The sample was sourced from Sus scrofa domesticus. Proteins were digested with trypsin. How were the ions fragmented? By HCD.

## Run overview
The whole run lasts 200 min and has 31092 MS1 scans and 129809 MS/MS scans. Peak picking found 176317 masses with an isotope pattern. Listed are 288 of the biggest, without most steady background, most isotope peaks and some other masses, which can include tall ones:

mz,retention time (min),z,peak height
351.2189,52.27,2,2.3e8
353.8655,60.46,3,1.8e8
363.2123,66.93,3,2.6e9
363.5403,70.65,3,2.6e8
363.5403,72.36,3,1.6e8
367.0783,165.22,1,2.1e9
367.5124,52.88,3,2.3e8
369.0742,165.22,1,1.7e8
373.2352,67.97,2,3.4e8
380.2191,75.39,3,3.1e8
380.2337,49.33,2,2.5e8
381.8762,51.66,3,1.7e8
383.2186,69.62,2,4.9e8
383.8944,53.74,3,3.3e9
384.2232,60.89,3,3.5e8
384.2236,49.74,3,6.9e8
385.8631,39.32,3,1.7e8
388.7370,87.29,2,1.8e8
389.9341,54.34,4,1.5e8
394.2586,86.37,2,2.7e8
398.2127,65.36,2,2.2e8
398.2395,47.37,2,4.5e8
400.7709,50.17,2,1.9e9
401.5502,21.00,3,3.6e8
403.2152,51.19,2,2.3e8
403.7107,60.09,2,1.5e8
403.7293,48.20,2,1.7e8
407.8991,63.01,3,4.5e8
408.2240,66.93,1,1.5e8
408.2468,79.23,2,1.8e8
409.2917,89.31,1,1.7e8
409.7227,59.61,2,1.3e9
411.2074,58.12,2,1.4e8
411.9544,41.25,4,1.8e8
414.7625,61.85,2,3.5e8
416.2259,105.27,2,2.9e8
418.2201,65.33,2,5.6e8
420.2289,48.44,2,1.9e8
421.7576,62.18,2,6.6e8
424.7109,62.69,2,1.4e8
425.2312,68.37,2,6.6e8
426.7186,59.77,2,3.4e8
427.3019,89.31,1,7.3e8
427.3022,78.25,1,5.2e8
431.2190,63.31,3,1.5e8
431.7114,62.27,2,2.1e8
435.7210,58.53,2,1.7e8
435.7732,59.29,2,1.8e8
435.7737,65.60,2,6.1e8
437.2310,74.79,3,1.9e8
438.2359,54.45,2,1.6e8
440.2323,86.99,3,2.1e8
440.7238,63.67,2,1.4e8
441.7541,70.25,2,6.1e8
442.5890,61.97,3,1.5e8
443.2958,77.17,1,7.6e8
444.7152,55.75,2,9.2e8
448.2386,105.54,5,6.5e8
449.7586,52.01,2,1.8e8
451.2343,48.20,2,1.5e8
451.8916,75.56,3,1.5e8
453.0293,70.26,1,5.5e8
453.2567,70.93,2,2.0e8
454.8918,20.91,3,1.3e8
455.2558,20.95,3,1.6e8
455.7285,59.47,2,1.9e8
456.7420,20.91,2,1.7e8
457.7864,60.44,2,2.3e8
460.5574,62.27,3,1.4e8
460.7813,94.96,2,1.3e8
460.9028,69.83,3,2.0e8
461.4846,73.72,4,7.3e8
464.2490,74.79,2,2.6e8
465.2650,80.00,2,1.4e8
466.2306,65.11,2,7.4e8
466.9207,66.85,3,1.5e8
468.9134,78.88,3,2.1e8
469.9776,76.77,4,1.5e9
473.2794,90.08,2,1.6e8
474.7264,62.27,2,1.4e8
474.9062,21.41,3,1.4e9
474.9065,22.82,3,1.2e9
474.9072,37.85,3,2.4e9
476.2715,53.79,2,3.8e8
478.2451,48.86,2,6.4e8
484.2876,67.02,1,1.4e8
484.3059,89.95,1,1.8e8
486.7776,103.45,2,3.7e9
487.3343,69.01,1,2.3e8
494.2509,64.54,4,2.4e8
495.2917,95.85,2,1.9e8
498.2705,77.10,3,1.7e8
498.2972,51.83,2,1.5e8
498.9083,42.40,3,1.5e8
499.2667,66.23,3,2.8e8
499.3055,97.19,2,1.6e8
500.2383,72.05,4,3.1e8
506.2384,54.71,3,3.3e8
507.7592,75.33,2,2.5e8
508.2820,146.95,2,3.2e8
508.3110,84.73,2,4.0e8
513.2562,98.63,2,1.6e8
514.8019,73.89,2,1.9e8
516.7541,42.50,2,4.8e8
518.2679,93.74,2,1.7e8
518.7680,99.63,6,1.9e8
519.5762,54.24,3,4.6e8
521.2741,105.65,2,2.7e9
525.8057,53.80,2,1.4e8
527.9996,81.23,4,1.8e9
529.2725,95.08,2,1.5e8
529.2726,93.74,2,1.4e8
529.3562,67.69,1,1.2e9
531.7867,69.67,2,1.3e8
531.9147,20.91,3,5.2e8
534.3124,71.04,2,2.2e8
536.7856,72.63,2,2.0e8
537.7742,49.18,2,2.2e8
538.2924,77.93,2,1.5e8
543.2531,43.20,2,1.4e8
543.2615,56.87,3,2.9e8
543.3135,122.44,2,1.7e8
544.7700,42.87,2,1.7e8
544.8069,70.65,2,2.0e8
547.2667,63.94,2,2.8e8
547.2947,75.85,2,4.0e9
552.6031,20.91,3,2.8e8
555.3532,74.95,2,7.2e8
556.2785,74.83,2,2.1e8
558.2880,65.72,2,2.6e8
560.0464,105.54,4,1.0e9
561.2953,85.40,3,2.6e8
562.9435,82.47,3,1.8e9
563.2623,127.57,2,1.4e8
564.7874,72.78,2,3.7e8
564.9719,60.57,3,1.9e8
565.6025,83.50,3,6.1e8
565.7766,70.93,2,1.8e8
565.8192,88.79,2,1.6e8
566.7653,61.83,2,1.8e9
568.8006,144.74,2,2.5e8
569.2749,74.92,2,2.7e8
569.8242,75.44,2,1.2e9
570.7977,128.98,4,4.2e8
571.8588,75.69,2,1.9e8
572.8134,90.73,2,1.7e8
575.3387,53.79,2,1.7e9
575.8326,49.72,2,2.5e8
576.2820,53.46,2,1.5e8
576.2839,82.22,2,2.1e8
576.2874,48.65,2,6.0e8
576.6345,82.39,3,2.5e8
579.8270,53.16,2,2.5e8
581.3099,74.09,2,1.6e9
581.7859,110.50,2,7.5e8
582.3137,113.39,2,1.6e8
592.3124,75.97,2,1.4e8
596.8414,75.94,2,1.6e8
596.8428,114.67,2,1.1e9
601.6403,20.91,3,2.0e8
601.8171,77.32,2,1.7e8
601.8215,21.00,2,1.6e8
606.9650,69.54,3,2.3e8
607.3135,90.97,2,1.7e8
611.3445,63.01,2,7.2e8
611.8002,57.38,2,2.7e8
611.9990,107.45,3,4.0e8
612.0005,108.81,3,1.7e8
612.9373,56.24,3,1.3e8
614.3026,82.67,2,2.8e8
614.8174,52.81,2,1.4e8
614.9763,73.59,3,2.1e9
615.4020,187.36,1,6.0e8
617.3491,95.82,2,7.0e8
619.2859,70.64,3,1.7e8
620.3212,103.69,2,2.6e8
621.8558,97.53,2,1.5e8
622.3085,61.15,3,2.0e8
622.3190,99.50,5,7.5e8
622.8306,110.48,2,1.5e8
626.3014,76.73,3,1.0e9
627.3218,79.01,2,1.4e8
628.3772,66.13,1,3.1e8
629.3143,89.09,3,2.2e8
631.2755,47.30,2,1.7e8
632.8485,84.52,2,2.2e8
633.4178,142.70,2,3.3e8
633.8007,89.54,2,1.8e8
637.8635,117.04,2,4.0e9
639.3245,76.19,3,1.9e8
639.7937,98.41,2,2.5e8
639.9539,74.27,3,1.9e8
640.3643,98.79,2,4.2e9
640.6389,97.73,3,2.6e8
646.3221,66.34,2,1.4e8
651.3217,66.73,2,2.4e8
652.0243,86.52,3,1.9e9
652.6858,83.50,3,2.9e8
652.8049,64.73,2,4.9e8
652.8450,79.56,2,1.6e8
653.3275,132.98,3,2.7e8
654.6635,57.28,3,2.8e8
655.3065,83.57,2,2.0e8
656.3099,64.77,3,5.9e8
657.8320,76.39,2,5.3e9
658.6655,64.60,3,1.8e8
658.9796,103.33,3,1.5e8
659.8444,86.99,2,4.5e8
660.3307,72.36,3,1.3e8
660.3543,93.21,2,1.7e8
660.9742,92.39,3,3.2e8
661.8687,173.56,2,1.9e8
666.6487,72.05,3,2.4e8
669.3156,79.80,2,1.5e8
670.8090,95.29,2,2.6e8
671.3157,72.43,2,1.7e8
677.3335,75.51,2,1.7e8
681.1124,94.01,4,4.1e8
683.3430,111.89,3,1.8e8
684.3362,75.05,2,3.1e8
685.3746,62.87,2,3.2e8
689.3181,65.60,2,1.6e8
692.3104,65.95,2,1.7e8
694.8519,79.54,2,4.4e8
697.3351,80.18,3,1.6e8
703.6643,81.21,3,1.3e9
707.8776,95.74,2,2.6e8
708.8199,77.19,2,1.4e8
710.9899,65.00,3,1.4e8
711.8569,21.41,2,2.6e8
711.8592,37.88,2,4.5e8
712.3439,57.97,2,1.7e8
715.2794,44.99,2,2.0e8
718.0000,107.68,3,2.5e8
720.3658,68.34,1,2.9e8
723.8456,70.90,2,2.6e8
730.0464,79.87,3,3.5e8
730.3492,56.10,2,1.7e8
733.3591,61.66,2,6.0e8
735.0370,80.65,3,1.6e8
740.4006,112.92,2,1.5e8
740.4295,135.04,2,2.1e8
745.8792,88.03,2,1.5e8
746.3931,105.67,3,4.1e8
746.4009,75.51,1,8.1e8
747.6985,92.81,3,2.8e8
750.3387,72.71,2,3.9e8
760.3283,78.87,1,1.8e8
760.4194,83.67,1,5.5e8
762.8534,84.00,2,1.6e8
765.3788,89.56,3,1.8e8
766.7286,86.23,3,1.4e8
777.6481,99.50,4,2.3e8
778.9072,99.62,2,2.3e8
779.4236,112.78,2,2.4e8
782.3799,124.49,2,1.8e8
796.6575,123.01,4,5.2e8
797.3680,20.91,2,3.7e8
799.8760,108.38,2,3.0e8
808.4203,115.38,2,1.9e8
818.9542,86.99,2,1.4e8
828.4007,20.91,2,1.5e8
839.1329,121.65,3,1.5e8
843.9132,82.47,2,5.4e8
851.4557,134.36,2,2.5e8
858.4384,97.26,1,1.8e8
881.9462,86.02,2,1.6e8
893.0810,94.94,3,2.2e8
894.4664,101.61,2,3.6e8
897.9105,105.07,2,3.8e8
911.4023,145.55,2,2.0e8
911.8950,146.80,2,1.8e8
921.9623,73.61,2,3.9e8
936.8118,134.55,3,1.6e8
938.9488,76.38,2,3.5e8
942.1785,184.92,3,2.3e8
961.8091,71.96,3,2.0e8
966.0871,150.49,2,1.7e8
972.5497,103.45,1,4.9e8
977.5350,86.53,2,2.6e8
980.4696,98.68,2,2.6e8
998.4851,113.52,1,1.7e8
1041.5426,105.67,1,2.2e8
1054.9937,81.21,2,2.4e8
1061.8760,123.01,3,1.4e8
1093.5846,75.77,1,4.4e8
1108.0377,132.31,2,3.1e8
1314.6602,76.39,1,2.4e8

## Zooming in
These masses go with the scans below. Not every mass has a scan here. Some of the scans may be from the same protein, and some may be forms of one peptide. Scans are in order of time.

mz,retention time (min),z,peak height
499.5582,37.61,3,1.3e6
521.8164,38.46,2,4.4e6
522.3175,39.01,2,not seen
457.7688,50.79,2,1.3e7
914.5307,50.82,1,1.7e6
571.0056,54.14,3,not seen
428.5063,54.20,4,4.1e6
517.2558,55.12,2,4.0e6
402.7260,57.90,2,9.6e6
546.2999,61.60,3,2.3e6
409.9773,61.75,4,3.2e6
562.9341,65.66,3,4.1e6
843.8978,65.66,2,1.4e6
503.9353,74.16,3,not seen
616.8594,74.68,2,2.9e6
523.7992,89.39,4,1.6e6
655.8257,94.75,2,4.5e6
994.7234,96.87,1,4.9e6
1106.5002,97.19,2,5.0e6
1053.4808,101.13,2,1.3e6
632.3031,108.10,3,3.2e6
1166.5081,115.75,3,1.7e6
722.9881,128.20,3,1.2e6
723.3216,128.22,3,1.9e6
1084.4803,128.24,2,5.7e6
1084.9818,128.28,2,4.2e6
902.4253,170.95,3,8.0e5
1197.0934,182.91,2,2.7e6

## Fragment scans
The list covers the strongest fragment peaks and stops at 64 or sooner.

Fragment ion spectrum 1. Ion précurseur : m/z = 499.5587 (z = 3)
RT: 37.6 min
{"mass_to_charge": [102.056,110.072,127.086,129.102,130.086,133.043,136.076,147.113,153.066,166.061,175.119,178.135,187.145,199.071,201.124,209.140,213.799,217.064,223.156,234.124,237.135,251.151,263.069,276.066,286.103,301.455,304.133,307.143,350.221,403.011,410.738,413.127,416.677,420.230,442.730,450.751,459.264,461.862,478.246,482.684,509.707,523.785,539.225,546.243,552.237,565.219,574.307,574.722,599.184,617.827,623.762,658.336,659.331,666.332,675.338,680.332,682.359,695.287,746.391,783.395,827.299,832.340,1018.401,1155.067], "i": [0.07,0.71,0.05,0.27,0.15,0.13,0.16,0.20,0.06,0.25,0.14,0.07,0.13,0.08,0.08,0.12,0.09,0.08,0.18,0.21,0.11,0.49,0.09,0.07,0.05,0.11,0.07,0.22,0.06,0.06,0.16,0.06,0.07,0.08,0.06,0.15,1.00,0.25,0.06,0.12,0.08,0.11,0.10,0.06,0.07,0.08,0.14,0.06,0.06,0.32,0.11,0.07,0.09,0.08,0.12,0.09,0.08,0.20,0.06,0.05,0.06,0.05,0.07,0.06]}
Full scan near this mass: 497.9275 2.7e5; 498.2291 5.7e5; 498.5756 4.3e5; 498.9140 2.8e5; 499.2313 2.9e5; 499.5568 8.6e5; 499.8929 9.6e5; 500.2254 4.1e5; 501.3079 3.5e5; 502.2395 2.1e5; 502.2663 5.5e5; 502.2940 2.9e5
Ranked matches:
#1 LHVEGEHC[+57.0215]DIC[+57.0215]K, probability 99%
Protein: Laminin subunit beta-1 (A0A8D1QYF3)
Assignments: 102.056 immonium E; 110.072 immonium H; 129.102 y1-H2O+; 130.086 y1-NH3+; 133.043 immonium C(cam); 147.113 y1+; 223.156 a2+; 251.151 b2+; 307.143 y2+; 350.221 b3+; 413.127 int(HC[+57.0215]D); 416.677 y6++; 420.230 y3+; 461.862 y11+++; 509.707 y8++; 539.225 b9++; 565.219 y9-H2O++; 623.762 y10++; 695.287 y5+; 832.340 y6+; 1018.401 y8+

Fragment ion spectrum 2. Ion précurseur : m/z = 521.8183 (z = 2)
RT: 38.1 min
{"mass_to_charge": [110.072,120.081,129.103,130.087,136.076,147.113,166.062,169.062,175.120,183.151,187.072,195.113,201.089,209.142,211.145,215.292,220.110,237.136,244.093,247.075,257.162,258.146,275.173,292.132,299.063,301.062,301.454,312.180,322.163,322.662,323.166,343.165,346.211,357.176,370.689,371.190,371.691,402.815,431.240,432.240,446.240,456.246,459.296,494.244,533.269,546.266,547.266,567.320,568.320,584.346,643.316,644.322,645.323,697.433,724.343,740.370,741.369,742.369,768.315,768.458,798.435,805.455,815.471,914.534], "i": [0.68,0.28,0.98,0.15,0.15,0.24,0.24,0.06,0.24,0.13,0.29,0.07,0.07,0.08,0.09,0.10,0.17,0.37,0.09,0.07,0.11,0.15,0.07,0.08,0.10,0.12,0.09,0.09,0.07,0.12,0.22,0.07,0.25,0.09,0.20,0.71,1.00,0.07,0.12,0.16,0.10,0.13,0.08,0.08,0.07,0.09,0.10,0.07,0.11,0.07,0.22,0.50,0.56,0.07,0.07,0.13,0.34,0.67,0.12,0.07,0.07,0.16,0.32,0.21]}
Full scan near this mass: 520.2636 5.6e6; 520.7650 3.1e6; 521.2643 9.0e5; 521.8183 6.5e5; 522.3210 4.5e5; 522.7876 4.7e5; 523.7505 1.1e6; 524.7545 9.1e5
Ranked matches:
#1 KVENLIAQK, probability 90%
Protein: Laminin subunit beta-1 (A0A8D1QYF3)
Assignments: 129.103 y1-H2O+; 130.087 y1-NH3+; 147.113 y1+; 211.145 b2-NH3+; 257.162 y2-H2O+; 258.146 y2-NH3+; 275.173 y2+; 346.211 y3+; 459.296 y4+; 567.320 b5-NH3+; 584.346 b5+; 697.433 b6+; 768.458 b7+; 798.435 y7-NH3+; 815.471 y7+; 914.534 y8+
Another precursor seems to contribute: EGIPPDQQR (2+), giving 175.120 y1+; 187.072 b2+; 431.240 y3+; 546.266 y4+; 643.316 y5+; 740.370 y6+

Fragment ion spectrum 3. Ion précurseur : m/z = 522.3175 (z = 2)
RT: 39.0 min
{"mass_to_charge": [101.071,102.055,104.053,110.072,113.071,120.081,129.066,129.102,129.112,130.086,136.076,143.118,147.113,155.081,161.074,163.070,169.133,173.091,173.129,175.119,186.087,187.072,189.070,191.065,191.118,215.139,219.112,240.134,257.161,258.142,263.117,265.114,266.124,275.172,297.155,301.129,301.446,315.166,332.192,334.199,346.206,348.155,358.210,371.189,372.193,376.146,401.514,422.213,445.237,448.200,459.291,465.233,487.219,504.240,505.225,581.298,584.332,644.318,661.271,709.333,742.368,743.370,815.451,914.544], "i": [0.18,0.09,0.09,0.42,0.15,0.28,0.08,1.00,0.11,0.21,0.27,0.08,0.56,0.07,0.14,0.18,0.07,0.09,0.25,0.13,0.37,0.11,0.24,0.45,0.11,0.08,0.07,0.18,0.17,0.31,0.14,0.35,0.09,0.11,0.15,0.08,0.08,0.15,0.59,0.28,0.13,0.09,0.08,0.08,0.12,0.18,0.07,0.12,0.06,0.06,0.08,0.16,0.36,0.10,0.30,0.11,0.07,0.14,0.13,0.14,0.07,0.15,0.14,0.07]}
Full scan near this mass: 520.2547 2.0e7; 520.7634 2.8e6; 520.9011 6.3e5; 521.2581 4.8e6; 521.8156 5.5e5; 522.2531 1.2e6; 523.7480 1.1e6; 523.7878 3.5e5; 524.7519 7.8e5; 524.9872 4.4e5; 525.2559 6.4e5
Ranked matches:
#1 KVENLIAQK selected as M+1, probability 90%
Protein: Laminin subunit beta-1 (A0A8D1QYF3)
Assignments: 101.071 immonium Q; 102.055 immonium E; 129.102 y1-H2O+; 130.086 y1-NH3+; 147.113 y1+; 257.161 y2-H2O+; 258.142 y2-NH3+; 275.172 y2+; 346.206 y3+; 459.291 y4+; 584.332 b5+; 815.451 y7+; 914.544 y8+

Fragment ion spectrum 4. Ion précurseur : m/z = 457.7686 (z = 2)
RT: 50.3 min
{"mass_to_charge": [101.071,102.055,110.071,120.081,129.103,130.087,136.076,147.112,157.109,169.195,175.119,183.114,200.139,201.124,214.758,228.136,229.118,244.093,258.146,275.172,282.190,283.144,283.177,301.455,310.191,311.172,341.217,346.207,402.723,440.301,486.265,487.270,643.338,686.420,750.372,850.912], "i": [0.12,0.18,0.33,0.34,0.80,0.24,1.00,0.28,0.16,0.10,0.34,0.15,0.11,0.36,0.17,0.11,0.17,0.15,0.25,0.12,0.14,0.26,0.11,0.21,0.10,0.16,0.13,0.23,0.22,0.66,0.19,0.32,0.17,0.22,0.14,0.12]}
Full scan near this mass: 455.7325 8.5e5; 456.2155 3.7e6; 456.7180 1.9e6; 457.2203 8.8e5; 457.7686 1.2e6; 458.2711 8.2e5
Against scan 2, this peptide measures about 128.10 Da lighter. The peaks in common include that scan's y1+, y2+ and y3+.
Ranked matches:
#1 VENLIAQK, probability 95%
Protein: Laminin subunit beta-1 (A0A8D1QYF3)
Assignments: 101.071 immonium Q; 102.055 immonium E; 129.103 y1-H2O+; 130.087 y1-NH3+; 147.112 y1+; 201.124 a2+; 229.118 b2+; 258.146 y2-NH3+; 275.172 y2+; 341.217 int(NLI); 346.207 y3+; 686.420 y6+

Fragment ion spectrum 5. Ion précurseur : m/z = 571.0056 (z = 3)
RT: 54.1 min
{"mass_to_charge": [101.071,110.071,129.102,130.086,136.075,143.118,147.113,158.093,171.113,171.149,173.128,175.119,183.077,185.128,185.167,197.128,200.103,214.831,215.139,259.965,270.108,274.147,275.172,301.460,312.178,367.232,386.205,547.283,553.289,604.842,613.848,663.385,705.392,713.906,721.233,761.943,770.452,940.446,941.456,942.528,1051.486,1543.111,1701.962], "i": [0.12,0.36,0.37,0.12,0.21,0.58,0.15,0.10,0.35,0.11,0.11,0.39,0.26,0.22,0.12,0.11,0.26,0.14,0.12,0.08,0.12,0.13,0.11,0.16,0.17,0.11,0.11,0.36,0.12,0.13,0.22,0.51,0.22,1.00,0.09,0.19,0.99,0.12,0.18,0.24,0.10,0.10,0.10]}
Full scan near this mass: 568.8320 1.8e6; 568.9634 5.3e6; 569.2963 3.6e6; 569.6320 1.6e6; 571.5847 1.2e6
Ranked matches:
#1 AVITVQRPGKIPTSSR selected as M+1, probability 90%
Protein: Laminin subunit beta-1 (A0A8D1QYF3)
Assignments: 101.071 immonium Q; 143.118 a2+; 158.093 y1-NH3+; 171.113 b2+; 175.119 y1+; 197.128 int(IT-H2O); 215.139 int(IT); 274.147 y5++; 367.232 b4-H2O+; 547.283 y5+; 604.842 y11-H2O++; 613.848 y11++; 663.385 y12++; 705.392 y13-NH3++; 713.906 y13++; 761.943 y14-NH3++; 770.452 y14++; 942.528 y9+

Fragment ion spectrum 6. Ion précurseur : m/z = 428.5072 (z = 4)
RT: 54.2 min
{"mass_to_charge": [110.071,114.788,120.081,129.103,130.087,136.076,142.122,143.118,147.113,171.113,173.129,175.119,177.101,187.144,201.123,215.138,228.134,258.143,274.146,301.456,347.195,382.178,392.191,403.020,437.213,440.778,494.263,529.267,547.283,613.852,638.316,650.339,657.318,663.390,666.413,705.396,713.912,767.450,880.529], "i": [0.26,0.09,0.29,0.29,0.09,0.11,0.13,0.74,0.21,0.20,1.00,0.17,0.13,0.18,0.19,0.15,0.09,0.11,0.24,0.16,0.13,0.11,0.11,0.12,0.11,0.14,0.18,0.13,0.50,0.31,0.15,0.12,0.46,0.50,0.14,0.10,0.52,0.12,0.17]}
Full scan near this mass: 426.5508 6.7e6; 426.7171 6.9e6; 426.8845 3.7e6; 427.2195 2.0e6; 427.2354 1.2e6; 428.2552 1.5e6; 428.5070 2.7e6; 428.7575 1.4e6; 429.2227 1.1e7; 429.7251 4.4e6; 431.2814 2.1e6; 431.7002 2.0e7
Ranked matches:
#1 AVITVQRPGKIPTSSR selected as M+1, probability 90%
Protein: Laminin subunit beta-1 (A0A8D1QYF3)
Assignments: 143.118 a2+; 171.113 b2+; 175.119 y1+; 274.146 y5++; 547.283 y5+; 613.852 y11++; 663.390 y12++; 705.396 y13-NH3++; 713.912 y13++

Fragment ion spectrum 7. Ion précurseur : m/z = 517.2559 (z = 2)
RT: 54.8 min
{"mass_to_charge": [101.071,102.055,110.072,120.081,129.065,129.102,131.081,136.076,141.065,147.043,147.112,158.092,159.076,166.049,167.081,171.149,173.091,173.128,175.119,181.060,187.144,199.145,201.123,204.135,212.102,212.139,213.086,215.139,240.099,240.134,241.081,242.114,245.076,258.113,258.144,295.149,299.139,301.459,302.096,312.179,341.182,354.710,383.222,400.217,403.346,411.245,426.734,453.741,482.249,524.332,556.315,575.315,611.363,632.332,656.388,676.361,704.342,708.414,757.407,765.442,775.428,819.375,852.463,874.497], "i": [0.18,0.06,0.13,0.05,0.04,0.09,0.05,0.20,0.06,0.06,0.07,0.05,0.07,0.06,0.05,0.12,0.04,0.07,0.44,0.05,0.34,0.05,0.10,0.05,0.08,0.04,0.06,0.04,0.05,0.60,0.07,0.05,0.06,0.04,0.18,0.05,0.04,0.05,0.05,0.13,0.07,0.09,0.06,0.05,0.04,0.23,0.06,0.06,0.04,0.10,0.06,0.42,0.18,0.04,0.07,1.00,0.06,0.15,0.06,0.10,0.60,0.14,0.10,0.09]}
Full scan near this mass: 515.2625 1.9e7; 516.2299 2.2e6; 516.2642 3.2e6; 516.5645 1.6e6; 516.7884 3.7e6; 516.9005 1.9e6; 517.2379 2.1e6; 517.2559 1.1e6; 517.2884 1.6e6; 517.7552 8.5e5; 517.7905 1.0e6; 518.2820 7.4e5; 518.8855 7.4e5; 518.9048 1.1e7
Ranked matches:
#1 TLDGELEEK, probability 90%
Protein: Laminin subunit beta-1 (A0A8D1QYF3)
Assignments: 102.055 immonium E; 129.102 y1-H2O+; 147.112 y1+; 187.144 a2+; 215.139 b2+; 258.144 y2-H2O+; 704.342 y6+; 819.375 y7+

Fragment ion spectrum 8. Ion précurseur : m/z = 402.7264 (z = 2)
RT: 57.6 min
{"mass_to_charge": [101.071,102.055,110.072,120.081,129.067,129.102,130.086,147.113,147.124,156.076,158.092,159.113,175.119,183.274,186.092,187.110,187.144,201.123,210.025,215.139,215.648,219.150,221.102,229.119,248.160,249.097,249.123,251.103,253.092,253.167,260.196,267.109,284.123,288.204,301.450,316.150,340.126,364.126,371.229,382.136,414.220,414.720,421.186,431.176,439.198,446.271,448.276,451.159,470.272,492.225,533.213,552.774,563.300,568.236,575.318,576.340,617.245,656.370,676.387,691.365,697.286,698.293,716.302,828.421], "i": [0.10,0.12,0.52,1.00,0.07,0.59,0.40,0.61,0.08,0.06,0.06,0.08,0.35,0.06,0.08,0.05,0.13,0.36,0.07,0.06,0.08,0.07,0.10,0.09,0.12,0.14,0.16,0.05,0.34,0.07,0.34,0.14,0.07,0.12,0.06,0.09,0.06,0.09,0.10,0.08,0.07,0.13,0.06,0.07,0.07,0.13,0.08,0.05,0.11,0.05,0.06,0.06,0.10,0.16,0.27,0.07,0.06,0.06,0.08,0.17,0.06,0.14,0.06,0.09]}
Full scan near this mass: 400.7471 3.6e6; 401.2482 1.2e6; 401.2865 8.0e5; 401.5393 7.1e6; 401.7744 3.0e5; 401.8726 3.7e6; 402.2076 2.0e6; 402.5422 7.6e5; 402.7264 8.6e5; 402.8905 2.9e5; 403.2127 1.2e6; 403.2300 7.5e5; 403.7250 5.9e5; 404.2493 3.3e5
Ranked matches:
#1 GALDSITK, probability 75%
Protein: Laminin subunit beta-1 (A0A8D1QYF3), if the peptide is right
Assignments: 101.071 a2+; 129.067 b2+; 129.102 y1-H2O+; 130.086 y1-NH3+; 147.113 y1+; 248.160 y2+; 448.276 y4+; 563.300 y5+; 676.387 y6+

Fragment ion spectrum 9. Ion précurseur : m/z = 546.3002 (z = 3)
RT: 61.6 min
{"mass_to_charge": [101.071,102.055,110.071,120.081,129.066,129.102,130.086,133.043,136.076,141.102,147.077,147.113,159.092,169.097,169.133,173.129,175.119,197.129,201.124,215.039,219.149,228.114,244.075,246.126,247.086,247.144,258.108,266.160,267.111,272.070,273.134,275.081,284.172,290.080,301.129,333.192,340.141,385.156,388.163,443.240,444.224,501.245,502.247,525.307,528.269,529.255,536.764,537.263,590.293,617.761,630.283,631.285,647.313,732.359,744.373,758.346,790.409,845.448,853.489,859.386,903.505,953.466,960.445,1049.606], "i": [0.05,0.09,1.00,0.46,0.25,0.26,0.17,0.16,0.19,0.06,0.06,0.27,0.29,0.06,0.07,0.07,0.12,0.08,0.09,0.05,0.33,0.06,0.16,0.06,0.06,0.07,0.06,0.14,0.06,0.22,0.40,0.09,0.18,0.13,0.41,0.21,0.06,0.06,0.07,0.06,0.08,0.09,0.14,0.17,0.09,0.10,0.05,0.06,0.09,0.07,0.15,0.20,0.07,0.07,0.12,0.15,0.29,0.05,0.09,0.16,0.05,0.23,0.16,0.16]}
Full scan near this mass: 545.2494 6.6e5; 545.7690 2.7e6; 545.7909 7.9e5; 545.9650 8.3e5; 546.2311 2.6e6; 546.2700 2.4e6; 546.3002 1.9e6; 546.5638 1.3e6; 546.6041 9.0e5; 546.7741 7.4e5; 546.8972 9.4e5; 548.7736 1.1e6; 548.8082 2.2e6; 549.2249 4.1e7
Ranked matches:
#1 FVGDPAPVVNDIHKK selected as M+1, probability 55%
Protein: Dystroglycan 1 (DAG1, Q29243), if the peptide is right
Assignments: 110.071 immonium H; 120.081 immonium F; 129.102 y1-H2O+; 130.086 y1-NH3+; 147.113 y1+; 219.149 a2+; 247.144 b2+; 525.307 y9++; 853.489 y7+; 1049.606 y9+

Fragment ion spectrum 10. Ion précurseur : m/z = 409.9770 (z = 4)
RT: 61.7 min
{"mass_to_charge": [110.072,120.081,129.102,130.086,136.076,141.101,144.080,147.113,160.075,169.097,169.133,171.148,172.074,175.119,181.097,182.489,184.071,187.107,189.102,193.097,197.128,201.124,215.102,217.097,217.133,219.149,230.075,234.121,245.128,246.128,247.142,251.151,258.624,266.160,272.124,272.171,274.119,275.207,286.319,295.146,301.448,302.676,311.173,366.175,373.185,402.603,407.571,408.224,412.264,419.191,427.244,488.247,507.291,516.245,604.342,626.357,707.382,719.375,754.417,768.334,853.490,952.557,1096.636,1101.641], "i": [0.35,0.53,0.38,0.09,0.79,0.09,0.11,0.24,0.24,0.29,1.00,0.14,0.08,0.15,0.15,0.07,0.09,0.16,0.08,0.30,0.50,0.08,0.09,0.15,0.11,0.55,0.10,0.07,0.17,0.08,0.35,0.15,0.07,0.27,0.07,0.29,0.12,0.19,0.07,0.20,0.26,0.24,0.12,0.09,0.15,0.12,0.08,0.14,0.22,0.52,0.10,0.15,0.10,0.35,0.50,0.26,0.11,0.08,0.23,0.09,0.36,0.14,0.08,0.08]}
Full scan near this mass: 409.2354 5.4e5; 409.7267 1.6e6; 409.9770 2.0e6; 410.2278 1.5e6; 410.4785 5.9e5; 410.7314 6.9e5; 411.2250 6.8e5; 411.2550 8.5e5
Ranked matches:
#1 FVGDPAPVVNDIHKK selected as M+1, probability 99%
Protein: Dystroglycan 1 (DAG1, Q29243)
Assignments: 110.072 immonium H; 120.081 immonium F; 129.102 y1-H2O+; 130.086 y1-NH3+; 147.113 y1+; 219.149 a2+; 247.142 b2+; 272.124 int(VGD); 275.207 y2+; 366.175 int(DIH); 412.264 y3+; 419.191 b4+; 427.244 y7++; 488.247 a5+; 516.245 b5+; 754.417 y6+; 853.490 y7+; 952.557 y8+

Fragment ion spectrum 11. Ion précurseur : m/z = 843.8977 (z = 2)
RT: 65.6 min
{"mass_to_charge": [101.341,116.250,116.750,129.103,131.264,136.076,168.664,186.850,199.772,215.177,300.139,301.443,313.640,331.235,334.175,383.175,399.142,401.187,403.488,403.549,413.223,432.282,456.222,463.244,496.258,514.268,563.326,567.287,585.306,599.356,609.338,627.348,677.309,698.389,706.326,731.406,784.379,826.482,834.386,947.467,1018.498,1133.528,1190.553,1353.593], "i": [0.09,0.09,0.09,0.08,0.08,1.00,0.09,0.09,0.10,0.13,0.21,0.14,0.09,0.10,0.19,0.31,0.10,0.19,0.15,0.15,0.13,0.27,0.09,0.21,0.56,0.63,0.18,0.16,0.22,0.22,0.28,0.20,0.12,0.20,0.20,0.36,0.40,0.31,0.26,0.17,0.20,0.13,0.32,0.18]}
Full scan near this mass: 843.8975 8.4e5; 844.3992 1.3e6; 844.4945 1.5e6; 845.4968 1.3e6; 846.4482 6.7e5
Ranked matches:
#1 LGYYGDALQQDC[+57.0215]RK, probability 99%
Protein: Laminin subunit beta-1 (A0A8D1QYF3)
Assignments: 129.103 y1-H2O+; 136.076 immonium Y; 334.175 b3+; 463.244 y3+; 677.309 y11++; 706.326 y5+; 834.386 y6+; 947.467 y7+; 1018.498 y8+; 1133.528 y9+; 1190.553 y10+

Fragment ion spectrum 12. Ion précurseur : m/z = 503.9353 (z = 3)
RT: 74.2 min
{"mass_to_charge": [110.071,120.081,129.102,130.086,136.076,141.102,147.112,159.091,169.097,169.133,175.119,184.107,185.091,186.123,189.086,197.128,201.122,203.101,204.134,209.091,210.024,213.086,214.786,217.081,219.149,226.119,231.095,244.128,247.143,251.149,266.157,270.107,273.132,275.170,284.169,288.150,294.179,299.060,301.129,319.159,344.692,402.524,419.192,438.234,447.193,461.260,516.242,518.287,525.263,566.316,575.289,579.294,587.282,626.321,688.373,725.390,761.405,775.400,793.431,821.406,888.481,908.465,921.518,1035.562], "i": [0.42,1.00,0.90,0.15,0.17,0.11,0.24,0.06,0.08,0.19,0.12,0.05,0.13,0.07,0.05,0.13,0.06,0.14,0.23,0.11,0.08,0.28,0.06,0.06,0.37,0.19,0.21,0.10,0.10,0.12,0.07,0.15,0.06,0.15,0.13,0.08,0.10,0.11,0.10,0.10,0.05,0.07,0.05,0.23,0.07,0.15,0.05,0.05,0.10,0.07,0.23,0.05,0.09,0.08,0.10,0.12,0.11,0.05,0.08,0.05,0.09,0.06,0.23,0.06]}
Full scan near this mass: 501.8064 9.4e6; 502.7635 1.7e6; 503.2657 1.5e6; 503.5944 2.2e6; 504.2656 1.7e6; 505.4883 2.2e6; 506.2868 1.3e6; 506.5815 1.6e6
Ranked matches:
#1 FVGDPAPVVNDIHK selected as M+2, probability 99%
Protein: Dystroglycan 1 (DAG1, Q29243)
Assignments: 110.071 immonium H; 120.081 immonium F; 129.102 y1-H2O+; 130.086 y1-NH3+; 147.112 y1+; 219.149 a2+; 247.143 b2+; 270.107 int(GDP); 284.169 y2+; 419.192 b4+; 461.260 y8++; 516.242 b5+; 525.263 int(PVVND); 587.282 b6+; 626.321 y5+; 725.390 y6+; 921.518 y8+

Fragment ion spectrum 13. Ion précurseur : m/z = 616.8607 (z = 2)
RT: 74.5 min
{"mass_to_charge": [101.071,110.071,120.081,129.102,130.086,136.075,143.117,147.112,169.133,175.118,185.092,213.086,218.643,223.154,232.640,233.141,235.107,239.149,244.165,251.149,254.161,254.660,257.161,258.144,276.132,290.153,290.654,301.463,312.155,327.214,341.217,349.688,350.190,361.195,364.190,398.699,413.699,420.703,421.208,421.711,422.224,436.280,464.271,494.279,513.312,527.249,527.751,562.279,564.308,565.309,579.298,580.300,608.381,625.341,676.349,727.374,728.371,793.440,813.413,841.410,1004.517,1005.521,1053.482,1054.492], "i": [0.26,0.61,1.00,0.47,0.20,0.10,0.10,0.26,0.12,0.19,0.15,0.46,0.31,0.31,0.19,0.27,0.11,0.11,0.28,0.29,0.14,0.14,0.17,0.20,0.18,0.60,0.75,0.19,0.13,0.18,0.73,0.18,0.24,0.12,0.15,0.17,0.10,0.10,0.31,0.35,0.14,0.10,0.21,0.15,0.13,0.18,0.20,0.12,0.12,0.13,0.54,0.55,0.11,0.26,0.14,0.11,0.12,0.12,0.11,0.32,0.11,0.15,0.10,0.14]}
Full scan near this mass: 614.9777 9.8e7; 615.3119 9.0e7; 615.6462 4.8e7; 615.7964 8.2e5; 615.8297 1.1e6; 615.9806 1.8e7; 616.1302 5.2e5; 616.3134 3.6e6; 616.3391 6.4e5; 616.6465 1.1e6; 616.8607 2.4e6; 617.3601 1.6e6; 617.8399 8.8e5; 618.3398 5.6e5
Ranked matches:
#1 HLQFVPVAPPK, probability 98%
Protein: Dystroglycan 1 (DAG1, Q29243)
Assignments: 101.071 immonium Q; 110.071 immonium H; 120.081 immonium F; 129.102 y1-H2O+; 130.086 y1-NH3+; 147.112 y1+; 223.154 a2+; 233.141 b2-H2O+; 244.165 y2+; 251.149 b2+; 341.217 y3+; 361.195 b3-H2O+; 625.341 b5+

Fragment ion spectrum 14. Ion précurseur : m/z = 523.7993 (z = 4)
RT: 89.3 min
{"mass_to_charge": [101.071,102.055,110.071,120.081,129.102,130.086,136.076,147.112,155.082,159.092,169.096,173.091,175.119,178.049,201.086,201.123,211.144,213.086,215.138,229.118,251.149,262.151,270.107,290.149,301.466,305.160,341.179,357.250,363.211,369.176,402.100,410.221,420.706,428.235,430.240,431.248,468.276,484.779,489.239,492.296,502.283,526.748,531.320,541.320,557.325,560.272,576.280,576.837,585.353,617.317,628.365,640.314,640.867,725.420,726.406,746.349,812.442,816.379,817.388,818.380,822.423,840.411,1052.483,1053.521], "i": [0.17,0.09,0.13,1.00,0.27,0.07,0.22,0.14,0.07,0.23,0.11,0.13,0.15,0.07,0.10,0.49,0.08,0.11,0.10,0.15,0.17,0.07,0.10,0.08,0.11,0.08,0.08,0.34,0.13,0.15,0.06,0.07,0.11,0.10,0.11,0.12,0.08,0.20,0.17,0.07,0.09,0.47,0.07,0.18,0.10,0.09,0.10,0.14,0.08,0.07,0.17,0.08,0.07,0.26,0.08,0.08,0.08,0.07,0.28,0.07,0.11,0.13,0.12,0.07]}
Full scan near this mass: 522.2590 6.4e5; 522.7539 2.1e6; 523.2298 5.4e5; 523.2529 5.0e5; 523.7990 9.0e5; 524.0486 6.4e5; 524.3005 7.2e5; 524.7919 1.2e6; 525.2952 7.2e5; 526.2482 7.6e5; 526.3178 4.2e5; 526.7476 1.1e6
Ranked matches:
#1 KVNEIRDILAQSPAAEPLK, probability 99%
Protein: Laminin subunit beta-1 (A0A8D1QYF3)
Assignments: 101.071 immonium Q; 102.055 immonium E; 129.102 y1-H2O+; 130.086 y1-NH3+; 147.112 y1+; 211.144 b2-NH3+; 357.250 y3+; 363.211 y7++; 369.176 int(PAAE); 428.235 b7++; 468.276 y4-H2O+; 484.779 b8++; 541.320 b9++; 557.325 y5+; 576.837 b10++; 628.365 y6+; 640.867 b11++; 725.420 y7+; 812.442 y8+

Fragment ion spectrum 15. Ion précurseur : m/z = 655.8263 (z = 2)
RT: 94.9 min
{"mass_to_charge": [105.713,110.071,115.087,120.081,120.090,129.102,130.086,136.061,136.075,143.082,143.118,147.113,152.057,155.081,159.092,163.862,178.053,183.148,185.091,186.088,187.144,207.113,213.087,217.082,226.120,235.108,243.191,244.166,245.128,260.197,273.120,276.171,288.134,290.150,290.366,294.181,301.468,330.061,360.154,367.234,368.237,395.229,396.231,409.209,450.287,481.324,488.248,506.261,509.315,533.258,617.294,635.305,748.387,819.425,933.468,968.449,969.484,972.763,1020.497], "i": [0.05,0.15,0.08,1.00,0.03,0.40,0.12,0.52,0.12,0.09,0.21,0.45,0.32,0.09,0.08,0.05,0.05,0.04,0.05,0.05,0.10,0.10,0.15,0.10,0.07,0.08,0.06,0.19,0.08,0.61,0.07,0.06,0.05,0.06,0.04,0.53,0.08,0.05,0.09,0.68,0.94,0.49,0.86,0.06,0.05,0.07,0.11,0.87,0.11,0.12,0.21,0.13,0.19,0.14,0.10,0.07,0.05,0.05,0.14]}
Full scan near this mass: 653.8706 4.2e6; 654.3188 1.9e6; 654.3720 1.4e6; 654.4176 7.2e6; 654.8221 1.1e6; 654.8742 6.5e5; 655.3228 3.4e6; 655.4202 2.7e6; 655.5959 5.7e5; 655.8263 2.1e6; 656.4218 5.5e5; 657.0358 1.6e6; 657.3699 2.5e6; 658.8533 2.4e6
Ranked matches:
#1 AAFSNALEPDFK selected as M+1, probability 99%
Protein: Dystroglycan 1 (DAG1, Q29243)
Assignments: 115.087 a2+; 120.081 immonium F; 129.102 y1-H2O+; 130.086 y1-NH3+; 143.082 b2+; 147.113 y1+; 273.120 int(SNA); 276.171 y2-H2O+; 290.150 b3+; 294.181 y2+; 360.154 int(PDF); 409.209 y3+; 488.248 y4-H2O+; 506.261 y4+; 617.294 y5-H2O+; 635.305 y5+; 748.387 y6+; 819.425 y7+; 933.468 y8+; 1020.497 y9+

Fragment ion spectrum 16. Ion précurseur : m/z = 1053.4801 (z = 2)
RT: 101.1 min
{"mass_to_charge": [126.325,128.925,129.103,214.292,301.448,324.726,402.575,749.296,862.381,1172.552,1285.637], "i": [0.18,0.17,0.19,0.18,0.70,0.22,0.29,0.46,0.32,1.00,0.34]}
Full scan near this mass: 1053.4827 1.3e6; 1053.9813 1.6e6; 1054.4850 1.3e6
Ranked matches:
#1 TTGQC[+57.0215]LC[+57.0215]LPNVIGQNC[+57.0215]DR, probability 60%
Protein: Laminin subunit beta-1 (A0A8D1QYF3), if the peptide is right
Assignments: 749.296 y6+; 862.381 y7+; 1172.552 y10+; 1285.637 y11+

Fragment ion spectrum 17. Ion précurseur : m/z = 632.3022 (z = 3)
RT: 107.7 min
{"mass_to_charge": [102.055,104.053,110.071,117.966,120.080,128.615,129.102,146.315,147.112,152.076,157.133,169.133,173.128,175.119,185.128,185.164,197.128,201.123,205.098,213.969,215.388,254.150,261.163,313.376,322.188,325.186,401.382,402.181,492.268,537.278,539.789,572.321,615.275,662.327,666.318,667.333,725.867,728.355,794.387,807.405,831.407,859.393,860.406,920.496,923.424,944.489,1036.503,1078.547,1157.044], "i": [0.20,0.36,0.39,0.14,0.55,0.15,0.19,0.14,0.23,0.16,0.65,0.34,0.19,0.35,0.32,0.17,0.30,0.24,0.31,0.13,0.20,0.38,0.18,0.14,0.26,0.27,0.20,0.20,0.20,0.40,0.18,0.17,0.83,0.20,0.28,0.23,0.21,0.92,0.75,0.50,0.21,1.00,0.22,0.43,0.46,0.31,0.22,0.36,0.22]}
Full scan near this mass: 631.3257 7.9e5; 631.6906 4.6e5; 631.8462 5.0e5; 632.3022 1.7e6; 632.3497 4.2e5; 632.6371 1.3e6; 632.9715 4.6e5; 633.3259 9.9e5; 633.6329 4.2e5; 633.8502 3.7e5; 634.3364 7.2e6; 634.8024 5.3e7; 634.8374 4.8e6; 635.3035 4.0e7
Ranked matches:
#1 DRVEDLMLEQESQFR, probability 99%
Protein: Laminin subunit beta-1 (A0A8D1QYF3)
Assignments: 102.055 immonium E; 104.053 immonium M; 120.080 immonium F; 175.119 y1+; 322.188 y2+; 537.278 y4+; 615.275 b5+; 666.318 y5+; 728.355 b6+; 794.387 y6+; 831.407 a7+; 859.393 b7+; 923.424 y7+; 1036.503 y8+

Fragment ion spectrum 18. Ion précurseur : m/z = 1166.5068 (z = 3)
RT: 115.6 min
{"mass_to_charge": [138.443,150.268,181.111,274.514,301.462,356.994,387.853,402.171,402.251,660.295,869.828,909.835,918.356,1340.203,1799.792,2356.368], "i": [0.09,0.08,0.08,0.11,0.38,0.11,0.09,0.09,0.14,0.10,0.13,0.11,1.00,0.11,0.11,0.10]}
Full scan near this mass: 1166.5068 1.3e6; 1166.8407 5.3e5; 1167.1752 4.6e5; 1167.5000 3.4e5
Ranked matches:
#1 LQSLDLSTAAELTC[+57.0215]GTPPGASC[+57.0215]SETEC[+57.0215]GGPNC[+57.0215]R selected as M+1, probability 60%
Protein: Laminin subunit beta-1 (A0A8D1QYF3), if the peptide is right
Assignments: 660.295 y6+; 869.828 y16++; 909.835 y17-NH3++; 918.356 y17++

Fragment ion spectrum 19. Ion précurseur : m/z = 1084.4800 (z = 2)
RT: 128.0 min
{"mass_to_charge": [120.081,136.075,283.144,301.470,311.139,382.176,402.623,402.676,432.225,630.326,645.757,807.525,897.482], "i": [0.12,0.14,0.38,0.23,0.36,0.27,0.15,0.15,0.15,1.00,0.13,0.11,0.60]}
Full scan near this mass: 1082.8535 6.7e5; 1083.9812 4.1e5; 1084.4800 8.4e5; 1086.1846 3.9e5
Ranked matches:
#1 YFAYDC[+57.0215]ESSFPGIPTGPMK selected as M+1, probability 90%
Protein: Laminin subunit beta-1 (A0A8D1QYF3)
Assignments: 120.081 immonium F; 136.075 immonium Y; 283.144 a2+; 311.139 b2+; 382.176 b3+; 432.225 y4+; 630.326 y6+; 897.482 y9+

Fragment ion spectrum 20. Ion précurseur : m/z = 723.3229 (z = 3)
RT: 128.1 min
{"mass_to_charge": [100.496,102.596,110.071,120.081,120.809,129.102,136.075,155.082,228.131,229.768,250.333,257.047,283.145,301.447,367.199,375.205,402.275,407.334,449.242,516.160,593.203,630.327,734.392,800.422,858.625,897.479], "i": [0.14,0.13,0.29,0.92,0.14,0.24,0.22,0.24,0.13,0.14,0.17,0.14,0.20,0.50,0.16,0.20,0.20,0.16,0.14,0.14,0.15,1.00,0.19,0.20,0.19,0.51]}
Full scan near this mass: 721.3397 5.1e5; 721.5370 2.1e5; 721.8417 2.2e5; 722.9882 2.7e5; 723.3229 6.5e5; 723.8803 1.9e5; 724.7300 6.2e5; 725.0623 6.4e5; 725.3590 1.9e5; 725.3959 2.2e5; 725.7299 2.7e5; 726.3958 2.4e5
Ranked matches:
#1 YFAYDC[+57.0215]ESSFPGIPTGPMK selected as M+1, probability 60%
Protein: Laminin subunit beta-1 (A0A8D1QYF3), if the peptide is right
Assignments: 120.081 immonium F; 129.102 y1-H2O+; 136.075 immonium Y; 283.145 a2+; 375.205 y3+; 449.242 y9++; 630.327 y6+; 800.422 y8+; 897.479 y9+

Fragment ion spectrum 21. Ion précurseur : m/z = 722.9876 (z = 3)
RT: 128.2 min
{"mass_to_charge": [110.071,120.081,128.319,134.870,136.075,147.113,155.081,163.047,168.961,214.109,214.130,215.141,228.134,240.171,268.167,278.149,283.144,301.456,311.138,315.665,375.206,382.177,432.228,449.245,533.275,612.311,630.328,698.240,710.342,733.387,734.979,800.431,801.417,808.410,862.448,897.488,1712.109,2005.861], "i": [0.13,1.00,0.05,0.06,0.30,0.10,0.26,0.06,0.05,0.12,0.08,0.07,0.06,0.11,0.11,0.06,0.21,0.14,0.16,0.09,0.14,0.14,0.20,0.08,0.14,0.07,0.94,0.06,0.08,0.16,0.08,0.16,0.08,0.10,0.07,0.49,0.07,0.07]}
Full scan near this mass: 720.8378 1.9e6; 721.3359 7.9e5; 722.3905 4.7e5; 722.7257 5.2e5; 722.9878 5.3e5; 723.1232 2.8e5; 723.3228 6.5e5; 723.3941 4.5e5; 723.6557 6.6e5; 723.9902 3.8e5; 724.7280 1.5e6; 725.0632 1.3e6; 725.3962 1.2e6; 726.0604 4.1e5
Ranked matches:
#1 YFAYDC[+57.0215]ESSFPGIPTGPMK, probability 99%
Protein: Laminin subunit beta-1 (A0A8D1QYF3)
Assignments: 120.081 immonium F; 136.075 immonium Y; 147.113 y1+; 155.081 int(PG); 268.167 int(PGI); 278.149 y2+; 283.144 a2+; 311.138 b2+; 315.665 y6++; 375.206 y3+; 382.177 b3+; 432.228 y4+; 449.245 y9++; 533.275 y5+; 612.311 y6-H2O+; 630.328 y6+; 800.431 y8+; 897.488 y9+

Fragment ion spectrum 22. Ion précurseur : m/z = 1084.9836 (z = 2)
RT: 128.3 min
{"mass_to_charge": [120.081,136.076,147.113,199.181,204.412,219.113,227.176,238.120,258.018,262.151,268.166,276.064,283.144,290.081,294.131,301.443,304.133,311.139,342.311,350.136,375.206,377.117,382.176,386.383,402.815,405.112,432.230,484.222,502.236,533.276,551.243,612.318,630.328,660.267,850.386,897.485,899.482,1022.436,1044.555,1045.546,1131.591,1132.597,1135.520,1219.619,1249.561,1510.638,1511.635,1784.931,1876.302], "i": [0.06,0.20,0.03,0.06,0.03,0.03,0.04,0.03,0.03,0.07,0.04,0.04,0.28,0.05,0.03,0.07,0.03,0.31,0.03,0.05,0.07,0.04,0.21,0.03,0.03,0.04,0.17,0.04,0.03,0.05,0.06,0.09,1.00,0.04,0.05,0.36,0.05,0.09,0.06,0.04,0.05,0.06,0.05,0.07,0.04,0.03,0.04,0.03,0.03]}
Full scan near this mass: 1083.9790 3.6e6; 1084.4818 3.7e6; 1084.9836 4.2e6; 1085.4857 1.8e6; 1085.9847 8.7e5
Ranked matches:
#1 YFAYDC[+57.0215]ESSFPGIPTGPMK selected as M+2, probability 99%
Protein: Laminin subunit beta-1 (A0A8D1QYF3)
Assignments: 120.081 immonium F; 136.076 immonium Y; 147.113 y1+; 219.113 int(FA); 268.166 int(PGI); 276.064 int(DC[+57.0215]); 283.144 a2+; 290.081 int(C[+57.0215]E); 311.139 b2+; 350.136 int(AYD); 375.206 y3+; 382.176 b3+; 432.230 y4+; 484.222 int(PTGPM); 533.276 y5+; 612.318 y6-H2O+; 630.328 y6+; 660.267 b5+; 897.485 y9+; 1044.555 y10+; 1131.591 y11+; 1132.597 y11+ iso1

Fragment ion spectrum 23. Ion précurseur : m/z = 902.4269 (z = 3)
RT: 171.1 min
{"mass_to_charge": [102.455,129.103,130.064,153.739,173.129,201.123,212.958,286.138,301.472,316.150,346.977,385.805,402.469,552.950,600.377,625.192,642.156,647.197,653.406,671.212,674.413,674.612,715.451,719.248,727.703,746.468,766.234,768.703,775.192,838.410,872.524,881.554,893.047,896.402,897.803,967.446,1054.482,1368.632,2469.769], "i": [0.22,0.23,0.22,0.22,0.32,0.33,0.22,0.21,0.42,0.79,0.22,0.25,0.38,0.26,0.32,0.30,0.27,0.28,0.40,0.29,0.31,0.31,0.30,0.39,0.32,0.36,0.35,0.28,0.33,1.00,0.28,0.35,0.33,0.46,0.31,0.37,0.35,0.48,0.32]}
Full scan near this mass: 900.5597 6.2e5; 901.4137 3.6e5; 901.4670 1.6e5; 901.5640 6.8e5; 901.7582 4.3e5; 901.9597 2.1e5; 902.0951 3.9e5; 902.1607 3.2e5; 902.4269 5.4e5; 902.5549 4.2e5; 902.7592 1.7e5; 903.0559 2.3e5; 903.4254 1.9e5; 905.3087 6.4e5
Ranked matches:
#1 SLDIFTVGSSGDGVVTNSAWEMFQR selected as M+2, probability 90%
Protein: Laminin subunit beta-1 (A0A8D1QYF3)
Assignments: 173.129 a2+; 201.123 b2+; 316.150 b3+; 896.402 y6+; 967.446 y7+; 1054.482 y8+; 1368.632 y11+

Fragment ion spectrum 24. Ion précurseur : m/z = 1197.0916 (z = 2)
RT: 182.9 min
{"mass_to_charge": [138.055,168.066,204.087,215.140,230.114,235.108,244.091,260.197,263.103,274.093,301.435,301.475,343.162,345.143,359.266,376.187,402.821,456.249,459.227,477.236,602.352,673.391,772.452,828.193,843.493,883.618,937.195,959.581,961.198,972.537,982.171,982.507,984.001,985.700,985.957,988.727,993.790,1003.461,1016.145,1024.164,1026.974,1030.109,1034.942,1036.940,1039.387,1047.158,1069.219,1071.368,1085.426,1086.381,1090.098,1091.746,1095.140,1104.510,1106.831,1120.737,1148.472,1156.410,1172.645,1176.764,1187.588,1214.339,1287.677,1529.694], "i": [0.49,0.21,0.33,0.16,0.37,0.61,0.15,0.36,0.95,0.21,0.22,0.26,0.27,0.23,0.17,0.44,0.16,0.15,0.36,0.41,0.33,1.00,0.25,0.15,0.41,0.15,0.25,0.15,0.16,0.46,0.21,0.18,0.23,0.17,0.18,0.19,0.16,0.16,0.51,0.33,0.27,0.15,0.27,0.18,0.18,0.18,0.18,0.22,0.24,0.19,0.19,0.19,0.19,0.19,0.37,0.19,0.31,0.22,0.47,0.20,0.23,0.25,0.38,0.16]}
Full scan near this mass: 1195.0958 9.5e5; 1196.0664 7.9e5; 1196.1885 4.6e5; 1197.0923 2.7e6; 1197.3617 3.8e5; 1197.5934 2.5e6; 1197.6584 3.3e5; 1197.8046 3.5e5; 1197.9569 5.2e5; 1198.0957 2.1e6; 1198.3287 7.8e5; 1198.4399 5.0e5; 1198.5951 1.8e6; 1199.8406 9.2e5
Ranked matches:
#1 DFLTQDSADLDSIEAVANEVLK, probability 99%
Protein: Laminin subunit beta-1 (A0A8D1QYF3)
Assignments: 235.108 a2+; 260.197 y2+; 263.103 b2+; 343.162 int(NEV); 345.143 int(TQD); 359.266 y3+; 376.187 b3+; 456.249 int(NEVL); 459.227 b4-H2O+; 477.236 b4+; 602.352 y5+; 673.391 y6+; 772.452 y7+; 843.493 y8+; 972.537 y9+; 1172.645 y11+; 1287.677 y12+

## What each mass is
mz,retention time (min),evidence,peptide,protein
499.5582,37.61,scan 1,LHVEGEHC[+57.0215]DIC[+57.0215]K,Laminin subunit beta-1 (A0A8D1QYF3)
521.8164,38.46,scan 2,KVENLIAQK,Laminin subunit beta-1 (A0A8D1QYF3)
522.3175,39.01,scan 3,KVENLIAQK selected as M+1,Laminin subunit beta-1 (A0A8D1QYF3)
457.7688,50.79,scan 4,VENLIAQK,Laminin subunit beta-1 (A0A8D1QYF3)
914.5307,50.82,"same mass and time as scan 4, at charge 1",VENLIAQK,Laminin subunit beta-1 (A0A8D1QYF3)
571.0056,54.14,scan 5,AVITVQRPGKIPTSSR selected as M+1,Laminin subunit beta-1 (A0A8D1QYF3)
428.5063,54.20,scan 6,AVITVQRPGKIPTSSR selected as M+1,Laminin subunit beta-1 (A0A8D1QYF3)
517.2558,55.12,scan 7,TLDGELEEK,Laminin subunit beta-1 (A0A8D1QYF3)
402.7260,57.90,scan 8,GALDSITK (uncertain),"Laminin subunit beta-1 (A0A8D1QYF3), if the peptide is right"
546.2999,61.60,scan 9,FVGDPAPVVNDIHKK selected as M+1 (uncertain),"DAG1, if the peptide is right"
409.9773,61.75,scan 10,FVGDPAPVVNDIHKK selected as M+1,DAG1
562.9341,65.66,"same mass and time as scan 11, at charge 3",LGYYGDALQQDC[+57.0215]RK,Laminin subunit beta-1 (A0A8D1QYF3)
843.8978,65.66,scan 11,LGYYGDALQQDC[+57.0215]RK,Laminin subunit beta-1 (A0A8D1QYF3)
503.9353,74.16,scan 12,FVGDPAPVVNDIHK selected as M+2,DAG1
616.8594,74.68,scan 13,HLQFVPVAPPK,DAG1
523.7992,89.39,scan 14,KVNEIRDILAQSPAAEPLK,Laminin subunit beta-1 (A0A8D1QYF3)
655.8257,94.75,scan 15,AAFSNALEPDFK selected as M+1,DAG1
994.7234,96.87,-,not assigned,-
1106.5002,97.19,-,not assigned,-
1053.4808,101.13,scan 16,TTGQC[+57.0215]LC[+57.0215]LPNVIGQNC[+57.0215]DR (uncertain),"Laminin subunit beta-1 (A0A8D1QYF3), if the peptide is right"
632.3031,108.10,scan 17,DRVEDLMLEQESQFR,Laminin subunit beta-1 (A0A8D1QYF3)
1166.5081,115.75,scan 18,LQSLDLSTAAELTC[+57.0215]GTPPGASC[+57.0215]SETEC[+57.0215]GGPNC[+57.0215]R selected as M+1 (uncertain),"Laminin subunit beta-1 (A0A8D1QYF3), if the peptide is right"
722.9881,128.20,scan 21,YFAYDC[+57.0215]ESSFPGIPTGPMK,Laminin subunit beta-1 (A0A8D1QYF3)
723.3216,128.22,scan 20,YFAYDC[+57.0215]ESSFPGIPTGPMK selected as M+1 (uncertain),"Laminin subunit beta-1 (A0A8D1QYF3), if the peptide is right"
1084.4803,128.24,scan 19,YFAYDC[+57.0215]ESSFPGIPTGPMK selected as M+1,Laminin subunit beta-1 (A0A8D1QYF3)
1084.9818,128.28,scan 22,YFAYDC[+57.0215]ESSFPGIPTGPMK selected as M+2,Laminin subunit beta-1 (A0A8D1QYF3)
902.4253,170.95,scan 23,SLDIFTVGSSGDGVVTNSAWEMFQR selected as M+2,Laminin subunit beta-1 (A0A8D1QYF3)
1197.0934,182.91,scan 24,DFLTQDSADLDSIEAVANEVLK,Laminin subunit beta-1 (A0A8D1QYF3)

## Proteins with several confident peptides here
- Scans 1, 2, 3, 4, 5, 6, 7, 11, 14, 17, 19, 21, 22, 23 and 24: 11 peptides of Laminin subunit beta-1 (A0A8D1QYF3). These scans cover residues 259-277, 524-535, 721-736, 806-830, 1108-1121, 1320-1338, 1448-1462, 1603-1624, 1783-1791 and 1794-1802 of its 1848 residues. Scans 8, 16, 18 and 20 may belong here too.
- Scans 10, 12, 13 and 15: 4 peptides of Dystroglycan 1 (DAG1, Q29243). These scans cover residues 594-608, 672-683 and 697-707 of its 877 residues. Scan 9 may belong here too.